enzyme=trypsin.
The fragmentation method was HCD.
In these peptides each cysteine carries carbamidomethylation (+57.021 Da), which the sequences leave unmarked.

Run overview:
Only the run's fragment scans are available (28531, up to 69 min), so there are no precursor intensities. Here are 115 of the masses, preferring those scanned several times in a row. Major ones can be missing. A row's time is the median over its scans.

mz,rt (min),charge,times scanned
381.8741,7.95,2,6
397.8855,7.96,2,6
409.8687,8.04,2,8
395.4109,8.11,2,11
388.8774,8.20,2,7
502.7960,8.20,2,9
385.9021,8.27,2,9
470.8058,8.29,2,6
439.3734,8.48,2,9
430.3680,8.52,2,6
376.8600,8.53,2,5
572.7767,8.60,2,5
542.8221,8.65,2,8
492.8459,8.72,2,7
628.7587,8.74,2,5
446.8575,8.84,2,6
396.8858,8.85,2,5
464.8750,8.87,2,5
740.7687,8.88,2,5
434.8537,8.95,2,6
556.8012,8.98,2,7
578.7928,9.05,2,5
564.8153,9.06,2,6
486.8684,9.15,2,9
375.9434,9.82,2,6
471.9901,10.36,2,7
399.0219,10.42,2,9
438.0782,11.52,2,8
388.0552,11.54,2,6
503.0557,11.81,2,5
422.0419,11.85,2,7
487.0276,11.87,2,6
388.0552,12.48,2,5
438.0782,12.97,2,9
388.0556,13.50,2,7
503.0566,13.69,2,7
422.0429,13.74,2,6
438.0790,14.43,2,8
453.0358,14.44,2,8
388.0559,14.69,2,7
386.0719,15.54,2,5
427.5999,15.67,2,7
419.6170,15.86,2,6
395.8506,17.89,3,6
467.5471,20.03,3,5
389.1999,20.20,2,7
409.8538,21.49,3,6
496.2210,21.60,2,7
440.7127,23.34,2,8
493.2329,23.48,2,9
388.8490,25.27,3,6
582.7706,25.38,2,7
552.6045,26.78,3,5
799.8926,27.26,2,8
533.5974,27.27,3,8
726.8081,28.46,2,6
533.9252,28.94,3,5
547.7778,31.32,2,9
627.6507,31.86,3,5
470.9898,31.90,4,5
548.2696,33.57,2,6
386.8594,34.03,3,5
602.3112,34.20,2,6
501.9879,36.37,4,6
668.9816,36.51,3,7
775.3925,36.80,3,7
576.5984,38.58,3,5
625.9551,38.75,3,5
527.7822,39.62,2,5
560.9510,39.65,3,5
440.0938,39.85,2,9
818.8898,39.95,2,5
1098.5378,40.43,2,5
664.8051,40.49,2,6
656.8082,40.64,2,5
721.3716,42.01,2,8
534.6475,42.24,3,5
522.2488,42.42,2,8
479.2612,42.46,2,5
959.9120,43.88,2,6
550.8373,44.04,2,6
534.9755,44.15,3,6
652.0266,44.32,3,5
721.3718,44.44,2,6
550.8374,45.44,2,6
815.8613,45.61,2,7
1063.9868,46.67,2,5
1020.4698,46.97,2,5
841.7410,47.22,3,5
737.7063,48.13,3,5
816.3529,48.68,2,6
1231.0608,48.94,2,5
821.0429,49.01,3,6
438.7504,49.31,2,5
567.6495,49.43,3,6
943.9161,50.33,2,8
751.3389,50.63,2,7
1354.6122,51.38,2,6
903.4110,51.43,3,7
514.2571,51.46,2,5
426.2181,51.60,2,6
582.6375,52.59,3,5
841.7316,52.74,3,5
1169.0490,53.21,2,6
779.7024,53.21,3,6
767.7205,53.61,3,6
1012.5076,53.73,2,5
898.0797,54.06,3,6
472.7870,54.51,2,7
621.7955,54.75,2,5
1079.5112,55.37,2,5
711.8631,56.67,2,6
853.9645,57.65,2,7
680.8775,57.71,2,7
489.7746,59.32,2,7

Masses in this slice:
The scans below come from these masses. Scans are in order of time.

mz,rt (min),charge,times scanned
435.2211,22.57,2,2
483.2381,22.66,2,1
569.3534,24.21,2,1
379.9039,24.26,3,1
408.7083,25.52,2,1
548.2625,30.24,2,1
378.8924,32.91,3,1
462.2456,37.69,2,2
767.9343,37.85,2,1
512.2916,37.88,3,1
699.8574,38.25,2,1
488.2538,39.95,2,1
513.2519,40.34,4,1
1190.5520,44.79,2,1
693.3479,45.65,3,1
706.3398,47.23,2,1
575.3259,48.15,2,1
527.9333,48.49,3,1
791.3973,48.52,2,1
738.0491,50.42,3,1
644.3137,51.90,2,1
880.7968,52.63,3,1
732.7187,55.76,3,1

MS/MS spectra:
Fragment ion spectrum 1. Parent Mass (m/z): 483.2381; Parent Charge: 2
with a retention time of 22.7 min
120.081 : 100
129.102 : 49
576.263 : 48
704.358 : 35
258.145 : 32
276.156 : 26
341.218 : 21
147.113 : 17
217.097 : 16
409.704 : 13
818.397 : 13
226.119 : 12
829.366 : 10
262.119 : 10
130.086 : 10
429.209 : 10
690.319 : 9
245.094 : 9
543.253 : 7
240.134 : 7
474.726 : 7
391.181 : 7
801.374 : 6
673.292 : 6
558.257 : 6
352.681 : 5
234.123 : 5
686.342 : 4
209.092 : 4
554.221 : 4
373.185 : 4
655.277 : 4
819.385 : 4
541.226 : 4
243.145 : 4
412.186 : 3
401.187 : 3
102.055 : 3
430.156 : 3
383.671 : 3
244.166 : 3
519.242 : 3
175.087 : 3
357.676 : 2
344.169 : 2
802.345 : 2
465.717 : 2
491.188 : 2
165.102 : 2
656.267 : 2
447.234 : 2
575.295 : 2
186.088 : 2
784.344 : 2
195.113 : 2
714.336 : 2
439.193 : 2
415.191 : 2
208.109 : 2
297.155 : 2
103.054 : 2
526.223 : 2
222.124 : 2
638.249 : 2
Matched peaks: Imm-E = 102.055 | Imm-F = 120.081 | y1-H2O = 129.102 | y1-NH3 = 130.086 | y1 = 147.113 | internal-GQ = 186.088 | a2 = 234.123 | internal-NK = 243.145 | b2-NH3 = 245.094 | y2-H2O = 258.145 | b2 = 262.119 | y2 = 276.156 | y6-NH3 2+ = 344.169 | y6 2+ = 352.681 | b3-NH3 = 373.185 | y3 = 391.181 | y7 2+ = 409.704 | internal-KGQD = 429.209 | internal-GQDE = 430.156 | b4 = 447.234 | p-NH3 2+ = 474.726 | y4 = 519.242 | b5 = 575.295 | y5 = 576.263 | b6-NH3 = 673.292 | y6-H2O = 686.342 | b6 = 690.319 | y6 = 704.358 | y7-NH3 = 801.374 | y7 = 818.397
Assignment: FNKGQDEK
Confidence: almost certain, 99%

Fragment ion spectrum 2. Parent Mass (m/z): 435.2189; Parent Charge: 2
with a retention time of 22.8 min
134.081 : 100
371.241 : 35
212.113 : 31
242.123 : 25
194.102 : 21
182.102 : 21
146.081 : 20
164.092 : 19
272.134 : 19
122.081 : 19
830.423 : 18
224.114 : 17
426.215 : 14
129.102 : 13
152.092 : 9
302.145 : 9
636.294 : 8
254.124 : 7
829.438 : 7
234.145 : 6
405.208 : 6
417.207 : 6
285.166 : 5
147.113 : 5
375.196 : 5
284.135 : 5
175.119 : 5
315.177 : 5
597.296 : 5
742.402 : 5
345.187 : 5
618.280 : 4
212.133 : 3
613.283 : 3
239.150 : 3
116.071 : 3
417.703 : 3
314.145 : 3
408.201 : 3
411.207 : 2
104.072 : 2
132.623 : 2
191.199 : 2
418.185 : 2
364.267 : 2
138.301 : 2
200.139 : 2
Matched peaks: none made
Assignment: none found

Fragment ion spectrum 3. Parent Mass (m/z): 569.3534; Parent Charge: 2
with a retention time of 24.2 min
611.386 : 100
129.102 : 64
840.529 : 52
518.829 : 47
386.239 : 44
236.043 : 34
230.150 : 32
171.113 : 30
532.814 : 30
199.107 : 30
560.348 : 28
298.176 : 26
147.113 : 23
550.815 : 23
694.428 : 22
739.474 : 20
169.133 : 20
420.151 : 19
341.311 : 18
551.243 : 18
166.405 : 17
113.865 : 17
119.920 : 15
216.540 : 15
Matched peaks: y1-H2O = 129.102 | y1 = 147.113 | a2 = 171.113 | b2 = 199.107 | internal-TK = 230.150 | b3 = 298.176 | y4 = 386.239 | y10 2+ = 518.829 | p-H2O 2+ = 560.348 | y6 = 611.386 | y8 = 840.529
Assignment: TPVTKPKPAAK
Confidence: almost certain, 99%

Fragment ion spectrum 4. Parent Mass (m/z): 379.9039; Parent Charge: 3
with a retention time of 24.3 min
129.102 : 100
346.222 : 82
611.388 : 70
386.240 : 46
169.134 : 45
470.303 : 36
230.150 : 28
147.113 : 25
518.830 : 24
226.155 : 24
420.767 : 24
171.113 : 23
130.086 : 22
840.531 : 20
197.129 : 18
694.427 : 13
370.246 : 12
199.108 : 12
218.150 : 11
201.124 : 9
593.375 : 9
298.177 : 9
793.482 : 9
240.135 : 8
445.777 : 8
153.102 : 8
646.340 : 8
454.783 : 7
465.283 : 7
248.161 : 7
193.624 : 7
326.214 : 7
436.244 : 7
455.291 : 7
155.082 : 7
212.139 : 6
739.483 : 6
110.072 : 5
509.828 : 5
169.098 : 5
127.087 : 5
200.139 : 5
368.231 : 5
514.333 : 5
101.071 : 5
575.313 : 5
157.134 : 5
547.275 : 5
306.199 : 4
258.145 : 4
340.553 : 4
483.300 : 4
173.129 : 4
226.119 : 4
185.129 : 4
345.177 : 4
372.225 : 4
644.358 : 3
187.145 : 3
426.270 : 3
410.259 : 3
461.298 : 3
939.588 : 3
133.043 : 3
The same neutral mass as scan 3, in a different charge state and at about the same time. The peaks in common include scan 3's b2, b3, y1, y4, y6, y8 and y10 2+.
Matched peaks: y1-H2O = 129.102 | y1-NH3 = 130.086 | y1 = 147.113 | internal-PA = 169.098 | internal-PV-CO = 169.134 | a2 = 171.113 | y4 2+ = 193.624 | internal-PV = 197.129 | b2 = 199.108 | y2-H2O = 200.139 | y2-NH3 = 201.124 | internal-TK-H2O = 212.139 | y2 = 218.150 | internal-KP = 226.155 | internal-TK = 230.150 | internal-PAA = 240.135 | b3 = 298.177 | y6 2+ = 306.199 | y10 3+ = 346.222 | y4-H2O = 368.231 | y7 2+ = 370.246 | y4 = 386.240 | y8 2+ = 420.767 | internal-PVTK = 426.270 | y9-H2O 2+ = 461.298 | internal-PKPAA = 465.283 | y9 2+ = 470.303 | y10-H2O 2+ = 509.828 | y5 = 514.333 | y10 2+ = 518.830 | y6 = 611.388 | y7 = 739.483 | y8 = 840.531
Assignment: TPVTKPKPAAK
Confidence: almost certain, 99%

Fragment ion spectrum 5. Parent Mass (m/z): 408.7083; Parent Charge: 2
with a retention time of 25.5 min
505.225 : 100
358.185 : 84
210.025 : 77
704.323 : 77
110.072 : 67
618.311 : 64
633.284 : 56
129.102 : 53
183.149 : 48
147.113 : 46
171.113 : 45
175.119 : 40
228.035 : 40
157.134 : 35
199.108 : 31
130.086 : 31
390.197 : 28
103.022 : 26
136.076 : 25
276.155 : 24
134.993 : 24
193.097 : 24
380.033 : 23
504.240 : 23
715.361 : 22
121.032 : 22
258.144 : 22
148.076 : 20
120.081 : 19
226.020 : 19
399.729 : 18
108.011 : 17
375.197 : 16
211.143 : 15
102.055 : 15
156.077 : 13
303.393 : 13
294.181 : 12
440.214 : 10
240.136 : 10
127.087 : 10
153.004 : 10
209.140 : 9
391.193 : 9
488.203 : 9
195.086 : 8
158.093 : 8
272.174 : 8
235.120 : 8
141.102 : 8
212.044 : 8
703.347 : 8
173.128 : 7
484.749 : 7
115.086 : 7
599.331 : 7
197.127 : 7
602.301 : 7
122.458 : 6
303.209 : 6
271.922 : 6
Matched peaks: Imm-E = 102.055 | y1-H2O = 129.102 | y1-NH3 = 130.086 | y1 = 147.113 | a2 = 171.113 | b2 = 199.108 | b3-H2O = 294.181 | y6 2+ = 358.185 | y3 = 390.197 | y4-NH3 = 488.203 | y4 = 505.225 | y5 = 618.311 | y6 = 715.361
Assignment: TPIDENK
Confidence: more likely than not, 70%
Competing matches: TPIDNEK - less likely, 15%

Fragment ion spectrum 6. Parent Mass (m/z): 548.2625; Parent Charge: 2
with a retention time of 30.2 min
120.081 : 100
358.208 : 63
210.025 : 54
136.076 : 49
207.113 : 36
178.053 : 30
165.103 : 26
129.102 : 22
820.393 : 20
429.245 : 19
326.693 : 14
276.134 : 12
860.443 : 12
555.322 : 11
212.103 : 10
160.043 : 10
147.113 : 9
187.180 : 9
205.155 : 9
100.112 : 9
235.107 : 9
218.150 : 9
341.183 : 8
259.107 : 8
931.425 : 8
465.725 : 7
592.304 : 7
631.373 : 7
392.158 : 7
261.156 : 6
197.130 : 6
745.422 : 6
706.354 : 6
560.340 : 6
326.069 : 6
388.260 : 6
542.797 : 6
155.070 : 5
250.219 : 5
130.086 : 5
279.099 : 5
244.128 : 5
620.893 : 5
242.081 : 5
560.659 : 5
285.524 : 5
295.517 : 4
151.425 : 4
Matched peaks: Imm-F = 120.081 | y1-H2O = 129.102 | y1-NH3 = 130.086 | Imm-Y = 136.076 | y1 = 147.113 | internal-PN = 212.103 | y2-NH3 = 244.128 | b2-NH3 = 259.107 | y2 = 261.156 | b2 = 276.134 | y3-NH3 = 341.183 | y3 = 358.208 | internal-NNY = 392.158 | y4 = 429.245 | y5 = 592.304 | y6 = 706.354 | y7 = 820.393 | y8-NH3 = 931.425
Assignment: FQNNYAPNK
Confidence: almost certain, 99%
Looks chimeric with: AYDNATAAVAK [z=2] - y2 = 218.150 | b2 = 235.107 | y6 = 560.340 | y7 = 631.373 | y8 = 745.422 | y9 = 860.443

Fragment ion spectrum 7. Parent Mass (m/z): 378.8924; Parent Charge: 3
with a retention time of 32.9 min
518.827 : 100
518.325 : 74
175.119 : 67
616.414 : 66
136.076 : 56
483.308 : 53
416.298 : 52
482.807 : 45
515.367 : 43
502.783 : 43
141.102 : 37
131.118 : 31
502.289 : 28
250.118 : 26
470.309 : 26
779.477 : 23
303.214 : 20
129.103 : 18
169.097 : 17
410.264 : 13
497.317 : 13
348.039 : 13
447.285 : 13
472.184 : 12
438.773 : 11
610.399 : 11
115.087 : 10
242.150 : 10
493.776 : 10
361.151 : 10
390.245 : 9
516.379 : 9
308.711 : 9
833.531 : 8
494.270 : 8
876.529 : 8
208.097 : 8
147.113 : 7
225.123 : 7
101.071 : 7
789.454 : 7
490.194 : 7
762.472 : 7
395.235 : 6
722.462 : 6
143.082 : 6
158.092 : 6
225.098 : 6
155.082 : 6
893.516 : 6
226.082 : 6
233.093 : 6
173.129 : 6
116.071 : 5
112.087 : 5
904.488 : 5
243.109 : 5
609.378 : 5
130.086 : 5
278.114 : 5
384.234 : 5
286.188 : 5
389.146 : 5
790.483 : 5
Matched peaks: Imm-Q = 101.071 | Imm-R-NH3 = 112.087 | Imm-Y = 136.076 | y1-NH3 = 158.092 | y1 = 175.119 | b2-NH3 = 225.123 | b2 = 242.150 | y2-NH3 = 286.188 | y2 = 303.214 | y5 2+ = 308.711 | y6 2+ = 390.245 | y3 = 416.298 | y8-H2O 2+ = 502.289 | y8-NH3 2+ = 502.783 | y4 = 515.367 | y5 = 616.414 | y6 = 779.477 | y7 = 893.516
Assignment: LQNYTVLKR
Confidence: almost certain, 99%

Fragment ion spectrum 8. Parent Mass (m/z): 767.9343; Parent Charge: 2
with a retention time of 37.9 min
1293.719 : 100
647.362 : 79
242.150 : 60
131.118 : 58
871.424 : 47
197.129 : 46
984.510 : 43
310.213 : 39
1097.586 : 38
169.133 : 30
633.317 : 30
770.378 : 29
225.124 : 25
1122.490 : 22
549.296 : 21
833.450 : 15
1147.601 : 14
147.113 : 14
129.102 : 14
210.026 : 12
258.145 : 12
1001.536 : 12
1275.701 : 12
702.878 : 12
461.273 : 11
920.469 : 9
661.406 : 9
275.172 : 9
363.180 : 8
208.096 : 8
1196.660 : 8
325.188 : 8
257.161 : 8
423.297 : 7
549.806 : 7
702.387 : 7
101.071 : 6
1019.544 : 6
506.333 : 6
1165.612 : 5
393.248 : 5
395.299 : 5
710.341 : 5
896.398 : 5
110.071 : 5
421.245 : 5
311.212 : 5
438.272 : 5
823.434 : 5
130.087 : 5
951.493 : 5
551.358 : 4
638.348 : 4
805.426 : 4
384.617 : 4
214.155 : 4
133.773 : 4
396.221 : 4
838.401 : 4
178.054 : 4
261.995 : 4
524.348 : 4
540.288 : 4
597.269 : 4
Matched peaks: Imm-Q = 101.071 | Imm-H = 110.071 | y1-H2O = 129.102 | y1-NH3 = 130.087 | y1 = 147.113 | internal-PV-CO = 169.133 | internal-PV = 197.129 | a2 = 214.155 | b2-NH3 = 225.124 | b2 = 242.150 | y2-H2O = 257.161 | y2-NH3 = 258.145 | y2 = 275.172 | internal-PVL = 310.213 | a3 = 311.212 | internal-QPV = 325.188 | b4-NH3 = 421.245 | internal-PVLL = 423.297 | b4 = 438.272 | y4 = 461.273 | internal-PVLLT = 524.348 | y10-H2O 2+ = 540.288 | y10 2+ = 549.296 | b5 = 551.358 | y6 = 633.317 | y12-H2O 2+ = 638.348 | y12 2+ = 647.362 | internal-PVLLTH = 661.406 | y13-H2O 2+ = 702.387 | y13-NH3 2+ = 702.878 | y7 = 770.378 | y8 = 871.424 | y9 = 984.510 | y10 = 1097.586 | y11 = 1196.660 | y12-H2O = 1275.701 | y12 = 1293.719
Assignment: LQPVLLTHGDSVQK
Confidence: almost certain, 99%

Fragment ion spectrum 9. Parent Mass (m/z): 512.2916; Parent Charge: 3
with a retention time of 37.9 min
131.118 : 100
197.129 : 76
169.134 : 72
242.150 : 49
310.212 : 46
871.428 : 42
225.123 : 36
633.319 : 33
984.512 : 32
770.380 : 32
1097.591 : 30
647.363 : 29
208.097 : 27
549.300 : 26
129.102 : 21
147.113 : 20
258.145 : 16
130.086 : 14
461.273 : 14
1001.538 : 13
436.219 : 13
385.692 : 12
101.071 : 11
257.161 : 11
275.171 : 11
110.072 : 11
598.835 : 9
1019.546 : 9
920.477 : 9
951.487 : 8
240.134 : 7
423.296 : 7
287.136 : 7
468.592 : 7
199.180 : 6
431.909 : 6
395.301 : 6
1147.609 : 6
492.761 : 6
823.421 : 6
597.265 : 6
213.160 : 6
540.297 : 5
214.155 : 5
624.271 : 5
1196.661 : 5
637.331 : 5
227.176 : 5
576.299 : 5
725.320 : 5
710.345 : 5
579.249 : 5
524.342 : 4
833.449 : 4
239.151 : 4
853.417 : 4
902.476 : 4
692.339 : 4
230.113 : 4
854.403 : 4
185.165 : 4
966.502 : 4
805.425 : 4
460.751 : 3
The same neutral mass as scan 8, in a different charge state and at about the same time. Shared peaks include scan 8's y6, y7, y8, y9, y10, y10 2+, y11 and y12 2+.
Matched peaks: Imm-Q = 101.071 | Imm-H = 110.072 | y1-H2O = 129.102 | y1-NH3 = 130.086 | y1 = 147.113 | internal-PV-CO = 169.134 | internal-VL-CO = 185.165 | internal-PV = 197.129 | internal-LL-CO = 199.180 | internal-VL = 213.160 | a2 = 214.155 | b2-NH3 = 225.123 | internal-LL = 227.176 | b2 = 242.150 | y2-H2O = 257.161 | y2-NH3 = 258.145 | y2 = 275.171 | internal-PVL = 310.212 | y7 2+ = 385.692 | internal-PVLL = 423.296 | y12 3+ = 431.909 | y8 2+ = 436.219 | y4 = 461.273 | y9 2+ = 492.761 | internal-PVLLT = 524.342 | y10-H2O 2+ = 540.297 | y10 2+ = 549.300 | y5 = 576.299 | y11 2+ = 598.835 | y6 = 633.319 | y12 2+ = 647.363 | y7 = 770.380 | y8-H2O = 853.417 | y8-NH3 = 854.403 | y8 = 871.428 | y9-H2O = 966.502 | y9 = 984.512 | y10 = 1097.591 | y11 = 1196.661
Assignment: LQPVLLTHGDSVQK
Confidence: almost certain, 99%

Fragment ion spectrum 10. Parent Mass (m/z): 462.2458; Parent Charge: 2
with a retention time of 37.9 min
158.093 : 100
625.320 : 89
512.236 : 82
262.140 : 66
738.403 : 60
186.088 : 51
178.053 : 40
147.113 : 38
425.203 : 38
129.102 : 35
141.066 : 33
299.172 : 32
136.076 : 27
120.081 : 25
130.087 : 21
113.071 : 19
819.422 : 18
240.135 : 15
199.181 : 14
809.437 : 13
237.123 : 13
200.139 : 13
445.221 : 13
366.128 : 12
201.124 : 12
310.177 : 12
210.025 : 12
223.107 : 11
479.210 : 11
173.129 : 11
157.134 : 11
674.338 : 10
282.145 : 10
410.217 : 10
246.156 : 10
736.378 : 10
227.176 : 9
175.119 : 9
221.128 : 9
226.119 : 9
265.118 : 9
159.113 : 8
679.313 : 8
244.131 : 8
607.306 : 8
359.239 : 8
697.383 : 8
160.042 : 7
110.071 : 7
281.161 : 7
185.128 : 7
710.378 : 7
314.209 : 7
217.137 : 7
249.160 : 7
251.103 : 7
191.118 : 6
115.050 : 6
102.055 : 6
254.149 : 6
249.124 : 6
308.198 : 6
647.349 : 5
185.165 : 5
Matched peaks: y1-H2O = 129.102 | y1-NH3 = 130.087 | Imm-Y = 136.076 | y1 = 147.113 | internal-AL-CO = 157.134 | a2 = 158.093 | internal-LS-CO = 173.129 | internal-AL = 185.128 | b2 = 186.088 | internal-LL-CO = 199.181 | internal-LS = 201.124 | internal-SY-CO = 223.107 | internal-LL = 227.176 | y2-H2O = 244.131 | internal-SY = 251.103 | y2 = 262.140 | b3-H2O = 281.161 | b3-NH3 = 282.145 | b3 = 299.172 | internal-LLS = 314.209 | internal-SYD = 366.128 | y3 = 425.203 | internal-LSYD = 479.210 | y4 = 512.236 | y5-H2O = 607.306 | y5 = 625.320 | y6 = 738.403 | y7 = 809.437
Assignment: NALLSYDK
Confidence: almost certain, 99%

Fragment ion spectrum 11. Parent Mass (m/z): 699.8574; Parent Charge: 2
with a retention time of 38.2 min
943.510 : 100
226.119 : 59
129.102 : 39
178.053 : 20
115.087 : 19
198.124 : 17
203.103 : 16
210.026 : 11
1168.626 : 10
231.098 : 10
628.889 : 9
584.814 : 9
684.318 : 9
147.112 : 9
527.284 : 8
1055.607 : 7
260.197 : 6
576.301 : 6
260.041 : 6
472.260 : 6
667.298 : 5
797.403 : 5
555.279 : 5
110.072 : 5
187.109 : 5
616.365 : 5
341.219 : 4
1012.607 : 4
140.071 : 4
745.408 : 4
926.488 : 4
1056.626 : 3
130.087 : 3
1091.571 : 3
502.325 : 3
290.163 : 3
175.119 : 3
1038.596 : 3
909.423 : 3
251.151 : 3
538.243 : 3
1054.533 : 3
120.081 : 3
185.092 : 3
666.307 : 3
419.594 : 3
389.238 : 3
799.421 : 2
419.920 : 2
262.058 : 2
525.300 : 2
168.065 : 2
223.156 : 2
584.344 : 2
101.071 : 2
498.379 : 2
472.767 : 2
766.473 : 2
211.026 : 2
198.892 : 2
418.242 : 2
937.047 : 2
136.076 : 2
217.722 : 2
Matched peaks: Imm-Q = 101.071 | y1-H2O = 129.102 | y1-NH3 = 130.087 | y1 = 147.112 | internal-PQ-CO = 198.124 | a2 = 203.103 | internal-PQ = 226.119 | b2 = 231.098 | y2 = 260.197 | y3 = 389.238 | y8 2+ = 472.260 | y4 = 502.325 | y9-H2O 2+ = 527.284 | internal-PTENL = 555.279 | y10-NH3 2+ = 576.301 | y10 2+ = 584.814 | y5 = 616.365 | internal-PTENLE = 684.318 | y6 = 745.408 | y8-NH3 = 926.488 | y8 = 943.510 | y9-NH3 = 1054.533 | y10 = 1168.626
Assignment: TEPQPTENLEIK
Confidence: almost certain, 99%

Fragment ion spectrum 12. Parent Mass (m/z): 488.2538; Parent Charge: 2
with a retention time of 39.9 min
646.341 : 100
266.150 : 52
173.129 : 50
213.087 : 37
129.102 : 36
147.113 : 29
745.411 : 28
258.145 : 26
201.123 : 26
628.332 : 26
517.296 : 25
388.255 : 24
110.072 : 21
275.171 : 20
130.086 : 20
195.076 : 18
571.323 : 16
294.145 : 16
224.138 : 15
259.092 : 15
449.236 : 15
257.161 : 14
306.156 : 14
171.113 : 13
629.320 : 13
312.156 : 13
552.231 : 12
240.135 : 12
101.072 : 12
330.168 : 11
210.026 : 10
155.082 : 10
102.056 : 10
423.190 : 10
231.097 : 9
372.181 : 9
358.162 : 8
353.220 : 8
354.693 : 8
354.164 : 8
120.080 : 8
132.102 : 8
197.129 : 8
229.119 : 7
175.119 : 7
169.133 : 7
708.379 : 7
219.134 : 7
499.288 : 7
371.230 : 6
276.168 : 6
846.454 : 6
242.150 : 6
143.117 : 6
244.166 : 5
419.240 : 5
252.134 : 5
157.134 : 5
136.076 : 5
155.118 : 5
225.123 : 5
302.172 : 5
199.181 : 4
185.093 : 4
Matched peaks: Imm-Q = 101.072 | a1 = 102.056 | y1-H2O = 129.102 | y1-NH3 = 130.086 | y1 = 147.113 | internal-TV-CO = 173.129 | internal-TV = 201.123 | b2-H2O = 213.087 | internal-VE = 229.119 | b2 = 231.097 | internal-LQ = 242.150 | y2-H2O = 257.161 | y2-NH3 = 258.145 | internal-EE = 259.092 | y2 = 275.171 | a3 = 302.172 | b3-H2O = 312.156 | b3 = 330.168 | internal-VEE = 358.162 | y3-NH3 = 371.230 | y3 = 388.255 | y4-H2O = 499.288 | y4 = 517.296 | y5-H2O = 628.332 | y5-NH3 = 629.320 | y5 = 646.341 | y6 = 745.411 | y7 = 846.454
Assignment: (ac)-STVEELQK
Confidence: almost certain, 99%

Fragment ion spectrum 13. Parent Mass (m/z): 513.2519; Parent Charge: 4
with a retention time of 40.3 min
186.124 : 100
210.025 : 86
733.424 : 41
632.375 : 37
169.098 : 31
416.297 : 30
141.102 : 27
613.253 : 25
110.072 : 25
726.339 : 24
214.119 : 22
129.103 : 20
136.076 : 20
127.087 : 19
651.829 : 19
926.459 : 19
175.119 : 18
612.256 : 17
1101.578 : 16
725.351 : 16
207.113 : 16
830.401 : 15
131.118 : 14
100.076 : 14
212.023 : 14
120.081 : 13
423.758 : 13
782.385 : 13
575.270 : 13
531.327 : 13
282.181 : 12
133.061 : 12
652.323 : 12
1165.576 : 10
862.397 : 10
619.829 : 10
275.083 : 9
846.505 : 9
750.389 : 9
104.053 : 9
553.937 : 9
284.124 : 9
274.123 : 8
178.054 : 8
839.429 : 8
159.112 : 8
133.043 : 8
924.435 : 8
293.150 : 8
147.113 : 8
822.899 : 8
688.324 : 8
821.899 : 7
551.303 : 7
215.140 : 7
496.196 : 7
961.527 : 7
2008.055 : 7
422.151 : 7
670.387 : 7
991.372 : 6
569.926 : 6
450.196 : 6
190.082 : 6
Matched peaks: Imm-M = 104.053 | Imm-H = 110.072 | Imm-F = 120.081 | Imm-C(cam) = 133.043 | y1 = 175.119 | a2 = 186.124 | b2 = 214.119 | internal-LT = 215.140 | internal-LC = 274.123 | internal-CN = 275.083 | y3 = 416.297 | internal-CNF = 422.151 | y7 2+ = 423.758 | y4 = 531.327 | y14 3+ = 575.270 | y11-CH4SO 2+ = 619.829 | y5 = 632.375 | y11 2+ = 651.829 | y6 = 733.424 | y13-CH4SO 2+ = 750.389 | y13 2+ = 782.385 | y14-CH4SO 2+ = 830.401 | y7 = 846.505 | y14 2+ = 862.397 | y8 = 961.527
Assignment: NVLCNFHGM(ox)DLTTDKLR
Confidence: almost certain, 99%

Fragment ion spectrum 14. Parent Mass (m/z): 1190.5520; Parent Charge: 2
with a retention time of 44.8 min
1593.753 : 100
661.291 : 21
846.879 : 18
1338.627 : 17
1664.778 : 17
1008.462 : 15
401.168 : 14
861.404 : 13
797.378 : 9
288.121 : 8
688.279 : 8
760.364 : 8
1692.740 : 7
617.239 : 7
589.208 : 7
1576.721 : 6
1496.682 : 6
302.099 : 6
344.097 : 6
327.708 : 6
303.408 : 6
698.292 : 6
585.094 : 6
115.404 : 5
Matched peaks: internal-ASE = 288.121 | internal-DDA = 302.099 | internal-VDDA = 401.168 | y6 = 661.291 | b7-H2O = 698.292 | y7 = 760.364 | y16 2+ = 797.378 | y8 = 861.404 | y9 = 1008.462 | y13 = 1338.627 | y15 = 1496.682 | y16-NH3 = 1576.721 | y16 = 1593.753 | y17 = 1664.778
Assignment: VVDDASEAPGTGSSVFTVNEEGGR
Confidence: highly likely, 90%

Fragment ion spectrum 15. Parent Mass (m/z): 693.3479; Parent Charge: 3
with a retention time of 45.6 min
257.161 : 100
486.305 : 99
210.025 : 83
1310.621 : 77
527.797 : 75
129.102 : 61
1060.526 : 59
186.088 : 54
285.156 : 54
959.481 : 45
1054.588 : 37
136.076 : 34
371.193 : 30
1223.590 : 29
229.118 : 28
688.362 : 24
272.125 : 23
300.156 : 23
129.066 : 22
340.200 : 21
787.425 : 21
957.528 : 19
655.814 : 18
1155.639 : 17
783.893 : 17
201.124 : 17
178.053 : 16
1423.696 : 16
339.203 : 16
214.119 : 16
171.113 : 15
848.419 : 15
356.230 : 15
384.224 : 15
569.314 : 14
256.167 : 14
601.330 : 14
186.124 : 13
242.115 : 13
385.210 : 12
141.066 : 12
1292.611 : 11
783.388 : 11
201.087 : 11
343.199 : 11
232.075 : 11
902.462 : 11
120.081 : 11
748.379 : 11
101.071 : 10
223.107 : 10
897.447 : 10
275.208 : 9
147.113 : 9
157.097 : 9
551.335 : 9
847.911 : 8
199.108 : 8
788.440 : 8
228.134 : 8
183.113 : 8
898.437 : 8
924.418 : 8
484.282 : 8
Matched peaks: a2 = 101.071 | b2 = 129.066 | y1-H2O = 129.102 | Imm-Y = 136.076 | y1 = 147.113 | internal-GV = 157.097 | internal-IS-H2O = 183.113 | b3 = 186.088 | internal-EA = 201.087 | internal-IS = 201.124 | internal-GGV = 214.119 | internal-VE = 229.118 | internal-GVV = 256.167 | a4 = 257.161 | internal-EAA = 272.125 | y2 = 275.208 | b4 = 285.156 | internal-VEA = 300.156 | internal-PNK = 340.200 | internal-AAIS = 343.199 | a5 = 356.230 | internal-VEAA = 371.193 | b5 = 384.224 | y7-H2O 2+ = 385.210 | y4 = 486.305 | y5 = 601.330 | y12 2+ = 655.814 | y6 = 688.362 | y15 2+ = 783.388 | y15 2+ 13C = 783.893 | y7 = 787.425 | y16 2+ = 847.911 | y16 2+ 13C = 848.419 | y17 2+ = 897.447 | y8 = 902.462 | y9 = 959.481 | y10 = 1060.526 | y11 = 1223.590 | y12-H2O = 1292.611 | y12 = 1310.621 | y13 = 1423.696
Assignment: AGGVVEAAISYTGDVSDPNKK
Confidence: highly likely, 90%

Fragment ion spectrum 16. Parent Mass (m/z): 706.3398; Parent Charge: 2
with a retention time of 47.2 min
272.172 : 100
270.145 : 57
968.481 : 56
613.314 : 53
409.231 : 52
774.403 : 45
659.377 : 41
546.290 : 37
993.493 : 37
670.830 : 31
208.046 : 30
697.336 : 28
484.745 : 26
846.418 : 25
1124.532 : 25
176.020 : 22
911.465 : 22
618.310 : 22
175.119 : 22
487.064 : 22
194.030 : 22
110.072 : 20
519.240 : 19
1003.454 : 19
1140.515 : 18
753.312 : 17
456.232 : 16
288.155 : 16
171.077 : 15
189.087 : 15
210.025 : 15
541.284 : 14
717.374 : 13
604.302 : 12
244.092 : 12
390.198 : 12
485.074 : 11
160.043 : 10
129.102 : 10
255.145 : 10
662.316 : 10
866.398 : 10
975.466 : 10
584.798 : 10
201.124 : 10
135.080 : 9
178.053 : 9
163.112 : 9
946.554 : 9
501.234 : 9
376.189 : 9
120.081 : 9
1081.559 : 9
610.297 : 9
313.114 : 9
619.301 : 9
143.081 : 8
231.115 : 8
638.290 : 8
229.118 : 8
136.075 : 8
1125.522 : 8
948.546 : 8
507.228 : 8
Matched peaks: Imm-F = 120.081 | y1-H2O = 129.102 | b2-H2O = 171.077 | b2 = 189.087 | b3-H2O = 270.145 | b3 = 288.155 | internal-FEV = 376.189 | y3 = 390.198 | y4-H2O = 501.234 | internal-VMFE = 507.228 | y4 = 519.240 | y5 = 618.310 | p-H2O 2+ = 697.336 | y6 = 717.374 | y7 = 846.418 | y8-H2O = 975.466 | y8 = 993.493 | y9 = 1124.532
Assignment: STVMFEVVENEK
Confidence: almost certain, 99%

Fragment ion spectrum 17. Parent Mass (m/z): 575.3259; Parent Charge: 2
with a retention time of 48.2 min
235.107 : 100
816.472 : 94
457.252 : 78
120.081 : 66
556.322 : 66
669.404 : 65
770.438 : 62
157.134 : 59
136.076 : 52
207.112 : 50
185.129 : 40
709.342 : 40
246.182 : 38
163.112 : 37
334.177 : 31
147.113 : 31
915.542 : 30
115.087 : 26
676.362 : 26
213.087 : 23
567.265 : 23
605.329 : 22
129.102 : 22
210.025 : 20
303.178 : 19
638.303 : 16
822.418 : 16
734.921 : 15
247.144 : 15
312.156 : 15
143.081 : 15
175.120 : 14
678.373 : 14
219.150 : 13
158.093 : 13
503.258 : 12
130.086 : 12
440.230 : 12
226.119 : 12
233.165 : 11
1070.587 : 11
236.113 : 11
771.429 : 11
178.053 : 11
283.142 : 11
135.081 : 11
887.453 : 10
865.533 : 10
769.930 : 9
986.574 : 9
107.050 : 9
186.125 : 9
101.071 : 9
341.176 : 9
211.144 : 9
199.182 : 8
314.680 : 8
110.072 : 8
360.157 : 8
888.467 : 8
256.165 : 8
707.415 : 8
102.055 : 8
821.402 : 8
Matched peaks: Imm-Q = 101.071 | Imm-F = 120.081 | Imm-Y = 136.076 | y1-NH3 = 158.093 | y1 = 175.120 | a2 = 207.112 | internal-VF-CO = 219.150 | internal-PQ = 226.119 | b2 = 235.107 | internal-VF = 247.144 | internal-PQG = 283.142 | b3 = 334.177 | y4-NH3 = 440.230 | y4 = 457.252 | y5 = 556.322 | y6 = 669.404 | y7 = 816.472 | y8 = 915.542 | y9 = 986.574
Assignment: YAVFIVPQGR
Confidence: almost certain, 99%

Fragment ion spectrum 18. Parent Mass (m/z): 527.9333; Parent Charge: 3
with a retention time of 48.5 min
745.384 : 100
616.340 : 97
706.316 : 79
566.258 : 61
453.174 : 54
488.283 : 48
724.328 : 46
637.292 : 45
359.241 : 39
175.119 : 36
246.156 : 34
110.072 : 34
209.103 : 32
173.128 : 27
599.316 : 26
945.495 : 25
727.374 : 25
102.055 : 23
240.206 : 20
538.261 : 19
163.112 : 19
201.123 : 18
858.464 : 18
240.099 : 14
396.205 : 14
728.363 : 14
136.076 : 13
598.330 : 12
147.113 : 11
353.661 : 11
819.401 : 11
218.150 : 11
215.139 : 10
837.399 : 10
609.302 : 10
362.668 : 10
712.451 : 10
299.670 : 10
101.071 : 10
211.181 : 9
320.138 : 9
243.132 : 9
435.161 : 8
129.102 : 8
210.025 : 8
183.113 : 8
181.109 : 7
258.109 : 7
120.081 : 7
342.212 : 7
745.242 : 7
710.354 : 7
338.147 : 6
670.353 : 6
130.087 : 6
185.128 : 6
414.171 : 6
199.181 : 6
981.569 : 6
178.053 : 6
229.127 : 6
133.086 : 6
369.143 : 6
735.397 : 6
Matched peaks: Imm-Q = 101.071 | Imm-E = 102.055 | Imm-H = 110.072 | internal-SL-CO = 173.128 | y1 = 175.119 | a2 = 181.109 | internal-SL-H2O = 183.113 | internal-LA = 185.128 | internal-SL = 201.123 | b2 = 209.103 | internal-LE-CO = 215.139 | y2-NH3 = 229.127 | internal-EQ-H2O = 240.099 | internal-LE = 243.132 | y2 = 246.156 | internal-EQ = 258.109 | y5-H2O 2+ = 299.670 | b3-H2O = 320.138 | b3 = 338.147 | y3-NH3 = 342.212 | b7-H2O 2+ = 353.661 | y3 = 359.241 | b7 2+ = 362.668 | b4-H2O = 435.161 | b4 = 453.174 | y4 = 488.283 | a5 = 538.261 | b5 = 566.258 | y5-H2O = 598.330 | y5-NH3 = 599.316 | a6 = 609.302 | y5 = 616.340 | b6 = 637.292 | b7-H2O = 706.316 | b7 = 724.328 | y6-H2O = 727.374 | y6-NH3 = 728.363 | y6 = 745.384 | b8-H2O = 819.401 | y7 = 858.464 | y8 = 945.495
Assignment: HAEDLASLEQELAR
Confidence: almost certain, 99%

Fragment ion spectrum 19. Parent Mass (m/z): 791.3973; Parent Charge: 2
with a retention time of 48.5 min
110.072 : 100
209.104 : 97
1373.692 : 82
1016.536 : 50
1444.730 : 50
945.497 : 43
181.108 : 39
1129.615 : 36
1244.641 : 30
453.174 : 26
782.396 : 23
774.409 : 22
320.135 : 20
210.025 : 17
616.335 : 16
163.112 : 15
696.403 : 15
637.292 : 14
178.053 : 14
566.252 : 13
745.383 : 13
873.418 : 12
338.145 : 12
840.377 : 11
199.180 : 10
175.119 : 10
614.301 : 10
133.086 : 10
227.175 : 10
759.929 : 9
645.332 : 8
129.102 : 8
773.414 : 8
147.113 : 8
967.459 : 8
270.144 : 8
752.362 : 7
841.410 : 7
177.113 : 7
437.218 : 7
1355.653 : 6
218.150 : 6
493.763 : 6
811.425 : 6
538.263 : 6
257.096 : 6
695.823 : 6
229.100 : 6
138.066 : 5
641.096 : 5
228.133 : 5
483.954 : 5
Same neutral mass as scan 18, at another charge and at about the same time. The peaks in common include scan 18's b3, b4, b5, b6, y1, y5, y6 and y8.
Matched peaks: Imm-H = 110.072 | y1 = 175.119 | a2 = 181.108 | b2 = 209.104 | b3-H2O = 320.135 | b3 = 338.145 | b4 = 453.174 | a5 = 538.263 | b5 = 566.252 | y5 = 616.335 | b6 = 637.292 | b13-NH3 2+ = 695.823 | y6 = 745.383 | p-H2O 2+ = 782.396 | y8 = 945.497 | y9 = 1016.536 | y10 = 1129.615 | y11 = 1244.641 | y12 = 1373.692 | y13 = 1444.730
Assignment: HAEDLASLEQELAR
Confidence: almost certain, 99%

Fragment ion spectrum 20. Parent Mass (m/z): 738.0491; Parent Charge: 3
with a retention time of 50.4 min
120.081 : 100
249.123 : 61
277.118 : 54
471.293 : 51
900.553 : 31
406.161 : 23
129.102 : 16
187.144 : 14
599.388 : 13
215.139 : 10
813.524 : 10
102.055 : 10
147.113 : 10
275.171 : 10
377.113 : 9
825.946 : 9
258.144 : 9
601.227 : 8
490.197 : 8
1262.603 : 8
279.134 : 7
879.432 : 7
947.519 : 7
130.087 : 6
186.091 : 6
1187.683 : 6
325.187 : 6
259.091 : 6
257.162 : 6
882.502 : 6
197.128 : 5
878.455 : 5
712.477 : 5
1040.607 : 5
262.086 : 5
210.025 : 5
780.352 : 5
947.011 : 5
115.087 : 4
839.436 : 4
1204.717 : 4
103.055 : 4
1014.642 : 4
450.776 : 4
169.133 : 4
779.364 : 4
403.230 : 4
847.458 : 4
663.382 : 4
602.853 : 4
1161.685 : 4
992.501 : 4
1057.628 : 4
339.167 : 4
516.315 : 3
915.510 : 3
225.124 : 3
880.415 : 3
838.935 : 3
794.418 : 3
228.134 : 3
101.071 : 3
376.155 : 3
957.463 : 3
Matched peaks: Imm-Q = 101.071 | Imm-E = 102.055 | Imm-F = 120.081 | y1-H2O = 129.102 | y1-NH3 = 130.087 | y1 = 147.113 | internal-PV-CO = 169.133 | internal-TL-CO = 187.144 | internal-PV = 197.128 | internal-TL = 215.139 | internal-LN = 228.134 | a2 = 249.123 | y2-H2O = 257.162 | y2-NH3 = 258.144 | internal-EE = 259.091 | internal-NM(ox) = 262.086 | y2 = 275.171 | b2 = 277.118 | internal-PVQ = 325.187 | internal-M(ox)DL = 376.155 | internal-NM(ox)D = 377.113 | b3 = 406.161 | y8 2+ = 450.776 | y4 = 471.293 | internal-LNM(ox)D = 490.197 | y5 = 599.388 | y10 2+ = 602.853 | y6 = 712.477 | y7 = 813.524 | y14-NH3 2+ = 838.935 | y14-NH3 2+ 13C = 839.436 | y14 2+ = 847.458 | y8 = 900.553 | y9-NH3 = 1040.607 | y9 = 1057.628 | y10-NH3 = 1187.683 | y10 = 1204.717
Assignment: FEELNM(ox)DLFR(cit)STLKPVQK
Confidence: highly likely, 90%

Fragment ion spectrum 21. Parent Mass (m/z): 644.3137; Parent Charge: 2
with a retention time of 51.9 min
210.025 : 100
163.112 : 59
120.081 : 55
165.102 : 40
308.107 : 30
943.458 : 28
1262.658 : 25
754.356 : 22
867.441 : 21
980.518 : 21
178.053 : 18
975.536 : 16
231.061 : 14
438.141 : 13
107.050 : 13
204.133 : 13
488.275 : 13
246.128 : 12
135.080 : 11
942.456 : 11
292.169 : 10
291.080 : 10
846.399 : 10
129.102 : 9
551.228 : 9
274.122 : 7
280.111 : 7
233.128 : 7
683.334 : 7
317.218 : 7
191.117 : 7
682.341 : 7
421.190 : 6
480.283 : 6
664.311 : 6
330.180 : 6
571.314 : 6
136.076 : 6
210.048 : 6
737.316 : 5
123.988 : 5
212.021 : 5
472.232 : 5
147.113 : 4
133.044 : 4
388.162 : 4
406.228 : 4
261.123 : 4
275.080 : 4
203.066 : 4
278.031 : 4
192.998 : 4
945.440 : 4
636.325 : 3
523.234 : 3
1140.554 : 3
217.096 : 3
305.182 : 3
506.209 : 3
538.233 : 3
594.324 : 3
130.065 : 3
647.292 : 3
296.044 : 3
Matched peaks: Imm-F = 120.081 | y1-H2O = 129.102 | Imm-C(cam) = 133.044 | Imm-Y = 136.076 | y1 = 147.113 | y2 = 204.133 | a2 = 280.111 | b2 = 308.107 | y3 = 317.218 | internal-ICN = 388.162 | b3 = 421.190 | internal-CNY = 438.141 | y4 = 480.283 | internal-ICNY = 551.228 | y5 = 594.324 | y6 = 754.356 | y7 = 867.441 | y8 = 980.518 | y9 = 1140.554
Assignment: FCIICNYLGK
Confidence: almost certain, 99%

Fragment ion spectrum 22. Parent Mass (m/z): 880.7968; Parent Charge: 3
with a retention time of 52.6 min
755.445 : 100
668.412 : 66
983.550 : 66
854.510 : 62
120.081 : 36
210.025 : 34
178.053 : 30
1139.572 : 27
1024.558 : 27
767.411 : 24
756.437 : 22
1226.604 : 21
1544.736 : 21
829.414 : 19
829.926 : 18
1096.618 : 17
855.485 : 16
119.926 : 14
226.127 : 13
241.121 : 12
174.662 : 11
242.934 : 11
Matched peaks: Imm-F = 120.081 | y6 = 668.412 | y7 = 755.445 | b8 = 767.411 | b17 2+ = 829.414 | y8 = 854.510 | y9 = 983.550 | b11 = 1024.558 | y10 = 1096.618 | b12 = 1139.572 | b13 = 1226.604 | b16 = 1544.736
Assignment: RGPQTGGISGLDSFGNLEVSPPVTVR
Confidence: highly likely, 90%

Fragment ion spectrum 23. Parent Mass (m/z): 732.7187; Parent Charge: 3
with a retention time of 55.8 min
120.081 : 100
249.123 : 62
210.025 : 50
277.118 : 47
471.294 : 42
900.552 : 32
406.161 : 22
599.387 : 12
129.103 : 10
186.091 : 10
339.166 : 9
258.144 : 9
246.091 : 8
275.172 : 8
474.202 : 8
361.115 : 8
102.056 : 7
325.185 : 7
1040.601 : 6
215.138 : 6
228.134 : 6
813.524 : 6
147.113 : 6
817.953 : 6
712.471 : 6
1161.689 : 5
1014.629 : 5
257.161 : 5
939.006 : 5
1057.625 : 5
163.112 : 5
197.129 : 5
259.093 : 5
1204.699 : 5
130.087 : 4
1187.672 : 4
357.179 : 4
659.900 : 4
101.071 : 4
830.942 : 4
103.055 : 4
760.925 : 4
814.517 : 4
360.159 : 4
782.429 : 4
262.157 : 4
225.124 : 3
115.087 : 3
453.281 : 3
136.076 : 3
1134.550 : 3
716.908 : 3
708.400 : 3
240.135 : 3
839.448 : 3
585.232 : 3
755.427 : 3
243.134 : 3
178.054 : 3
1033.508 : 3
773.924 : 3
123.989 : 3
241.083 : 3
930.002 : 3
Relative to scan 20, this peptide measures about 15.99 Da lighter. The peaks in common include that scan's y2, y4, y5, y6, y7, y8, y9 and y10. Moved by the same mass, divided by the ion's charge: that scan's y14 2+ to 839.448.
Matched peaks: Imm-Q = 101.071 | Imm-E = 102.056 | Imm-F = 120.081 | y1-H2O = 129.103 | y1-NH3 = 130.087 | y1 = 147.113 | internal-PV = 197.129 | internal-TL = 215.138 | internal-EL-H2O = 225.124 | internal-LN = 228.134 | internal-EE-H2O = 241.083 | internal-EL = 243.134 | internal-NM = 246.091 | a2 = 249.123 | y2-H2O = 257.161 | y2-NH3 = 258.144 | internal-EE = 259.093 | y2 = 275.172 | b2 = 277.118 | internal-PVQ = 325.185 | internal-ELN-H2O = 339.166 | internal-ELN = 357.179 | internal-MDL = 360.159 | internal-NMD = 361.115 | b3 = 406.161 | y4-H2O = 453.281 | y4 = 471.294 | internal-LNMD = 474.202 | y5 = 599.387 | y12-NH3 2+ = 708.400 | y6 = 712.471 | y12 2+ = 716.908 | y13-NH3 2+ = 773.924 | y13 2+ = 782.429 | y7 = 813.524 | y14-NH3 2+ = 830.942 | y14 2+ = 839.448 | y8 = 900.552 | y9-NH3 = 1040.601 | y9 = 1057.625 | y10-NH3 = 1187.672 | y10 = 1204.699
Assignment: FEELNMDLFR(cit)STLKPVQK
Confidence: highly likely, 90%

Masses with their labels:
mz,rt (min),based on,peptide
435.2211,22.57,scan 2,no label
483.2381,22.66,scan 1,FNKGQDEK
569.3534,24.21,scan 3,TPVTKPKPAAK
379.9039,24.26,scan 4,TPVTKPKPAAK
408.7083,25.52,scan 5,TPIDENK (uncertain)
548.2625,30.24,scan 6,FQNNYAPNK
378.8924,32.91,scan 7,LQNYTVLKR
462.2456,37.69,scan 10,NALLSYDK
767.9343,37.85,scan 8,LQPVLLTHGDSVQK
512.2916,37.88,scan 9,LQPVLLTHGDSVQK
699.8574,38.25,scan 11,TEPQPTENLEIK
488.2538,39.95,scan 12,(ac)-STVEELQK
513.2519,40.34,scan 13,NVLCNFHGM(ox)DLTTDKLR
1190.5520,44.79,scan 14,VVDDASEAPGTGSSVFTVNEEGGR
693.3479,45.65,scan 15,AGGVVEAAISYTGDVSDPNKK
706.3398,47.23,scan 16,STVMFEVVENEK
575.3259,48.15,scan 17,YAVFIVPQGR
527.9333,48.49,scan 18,HAEDLASLEQELAR
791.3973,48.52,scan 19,HAEDLASLEQELAR
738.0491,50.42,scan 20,FEELNM(ox)DLFR(cit)STLKPVQK
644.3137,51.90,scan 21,FCIICNYLGK
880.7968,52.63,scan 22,RGPQTGGISGLDSFGNLEVSPPVTVR
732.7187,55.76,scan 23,FEELNMDLFR(cit)STLKPVQK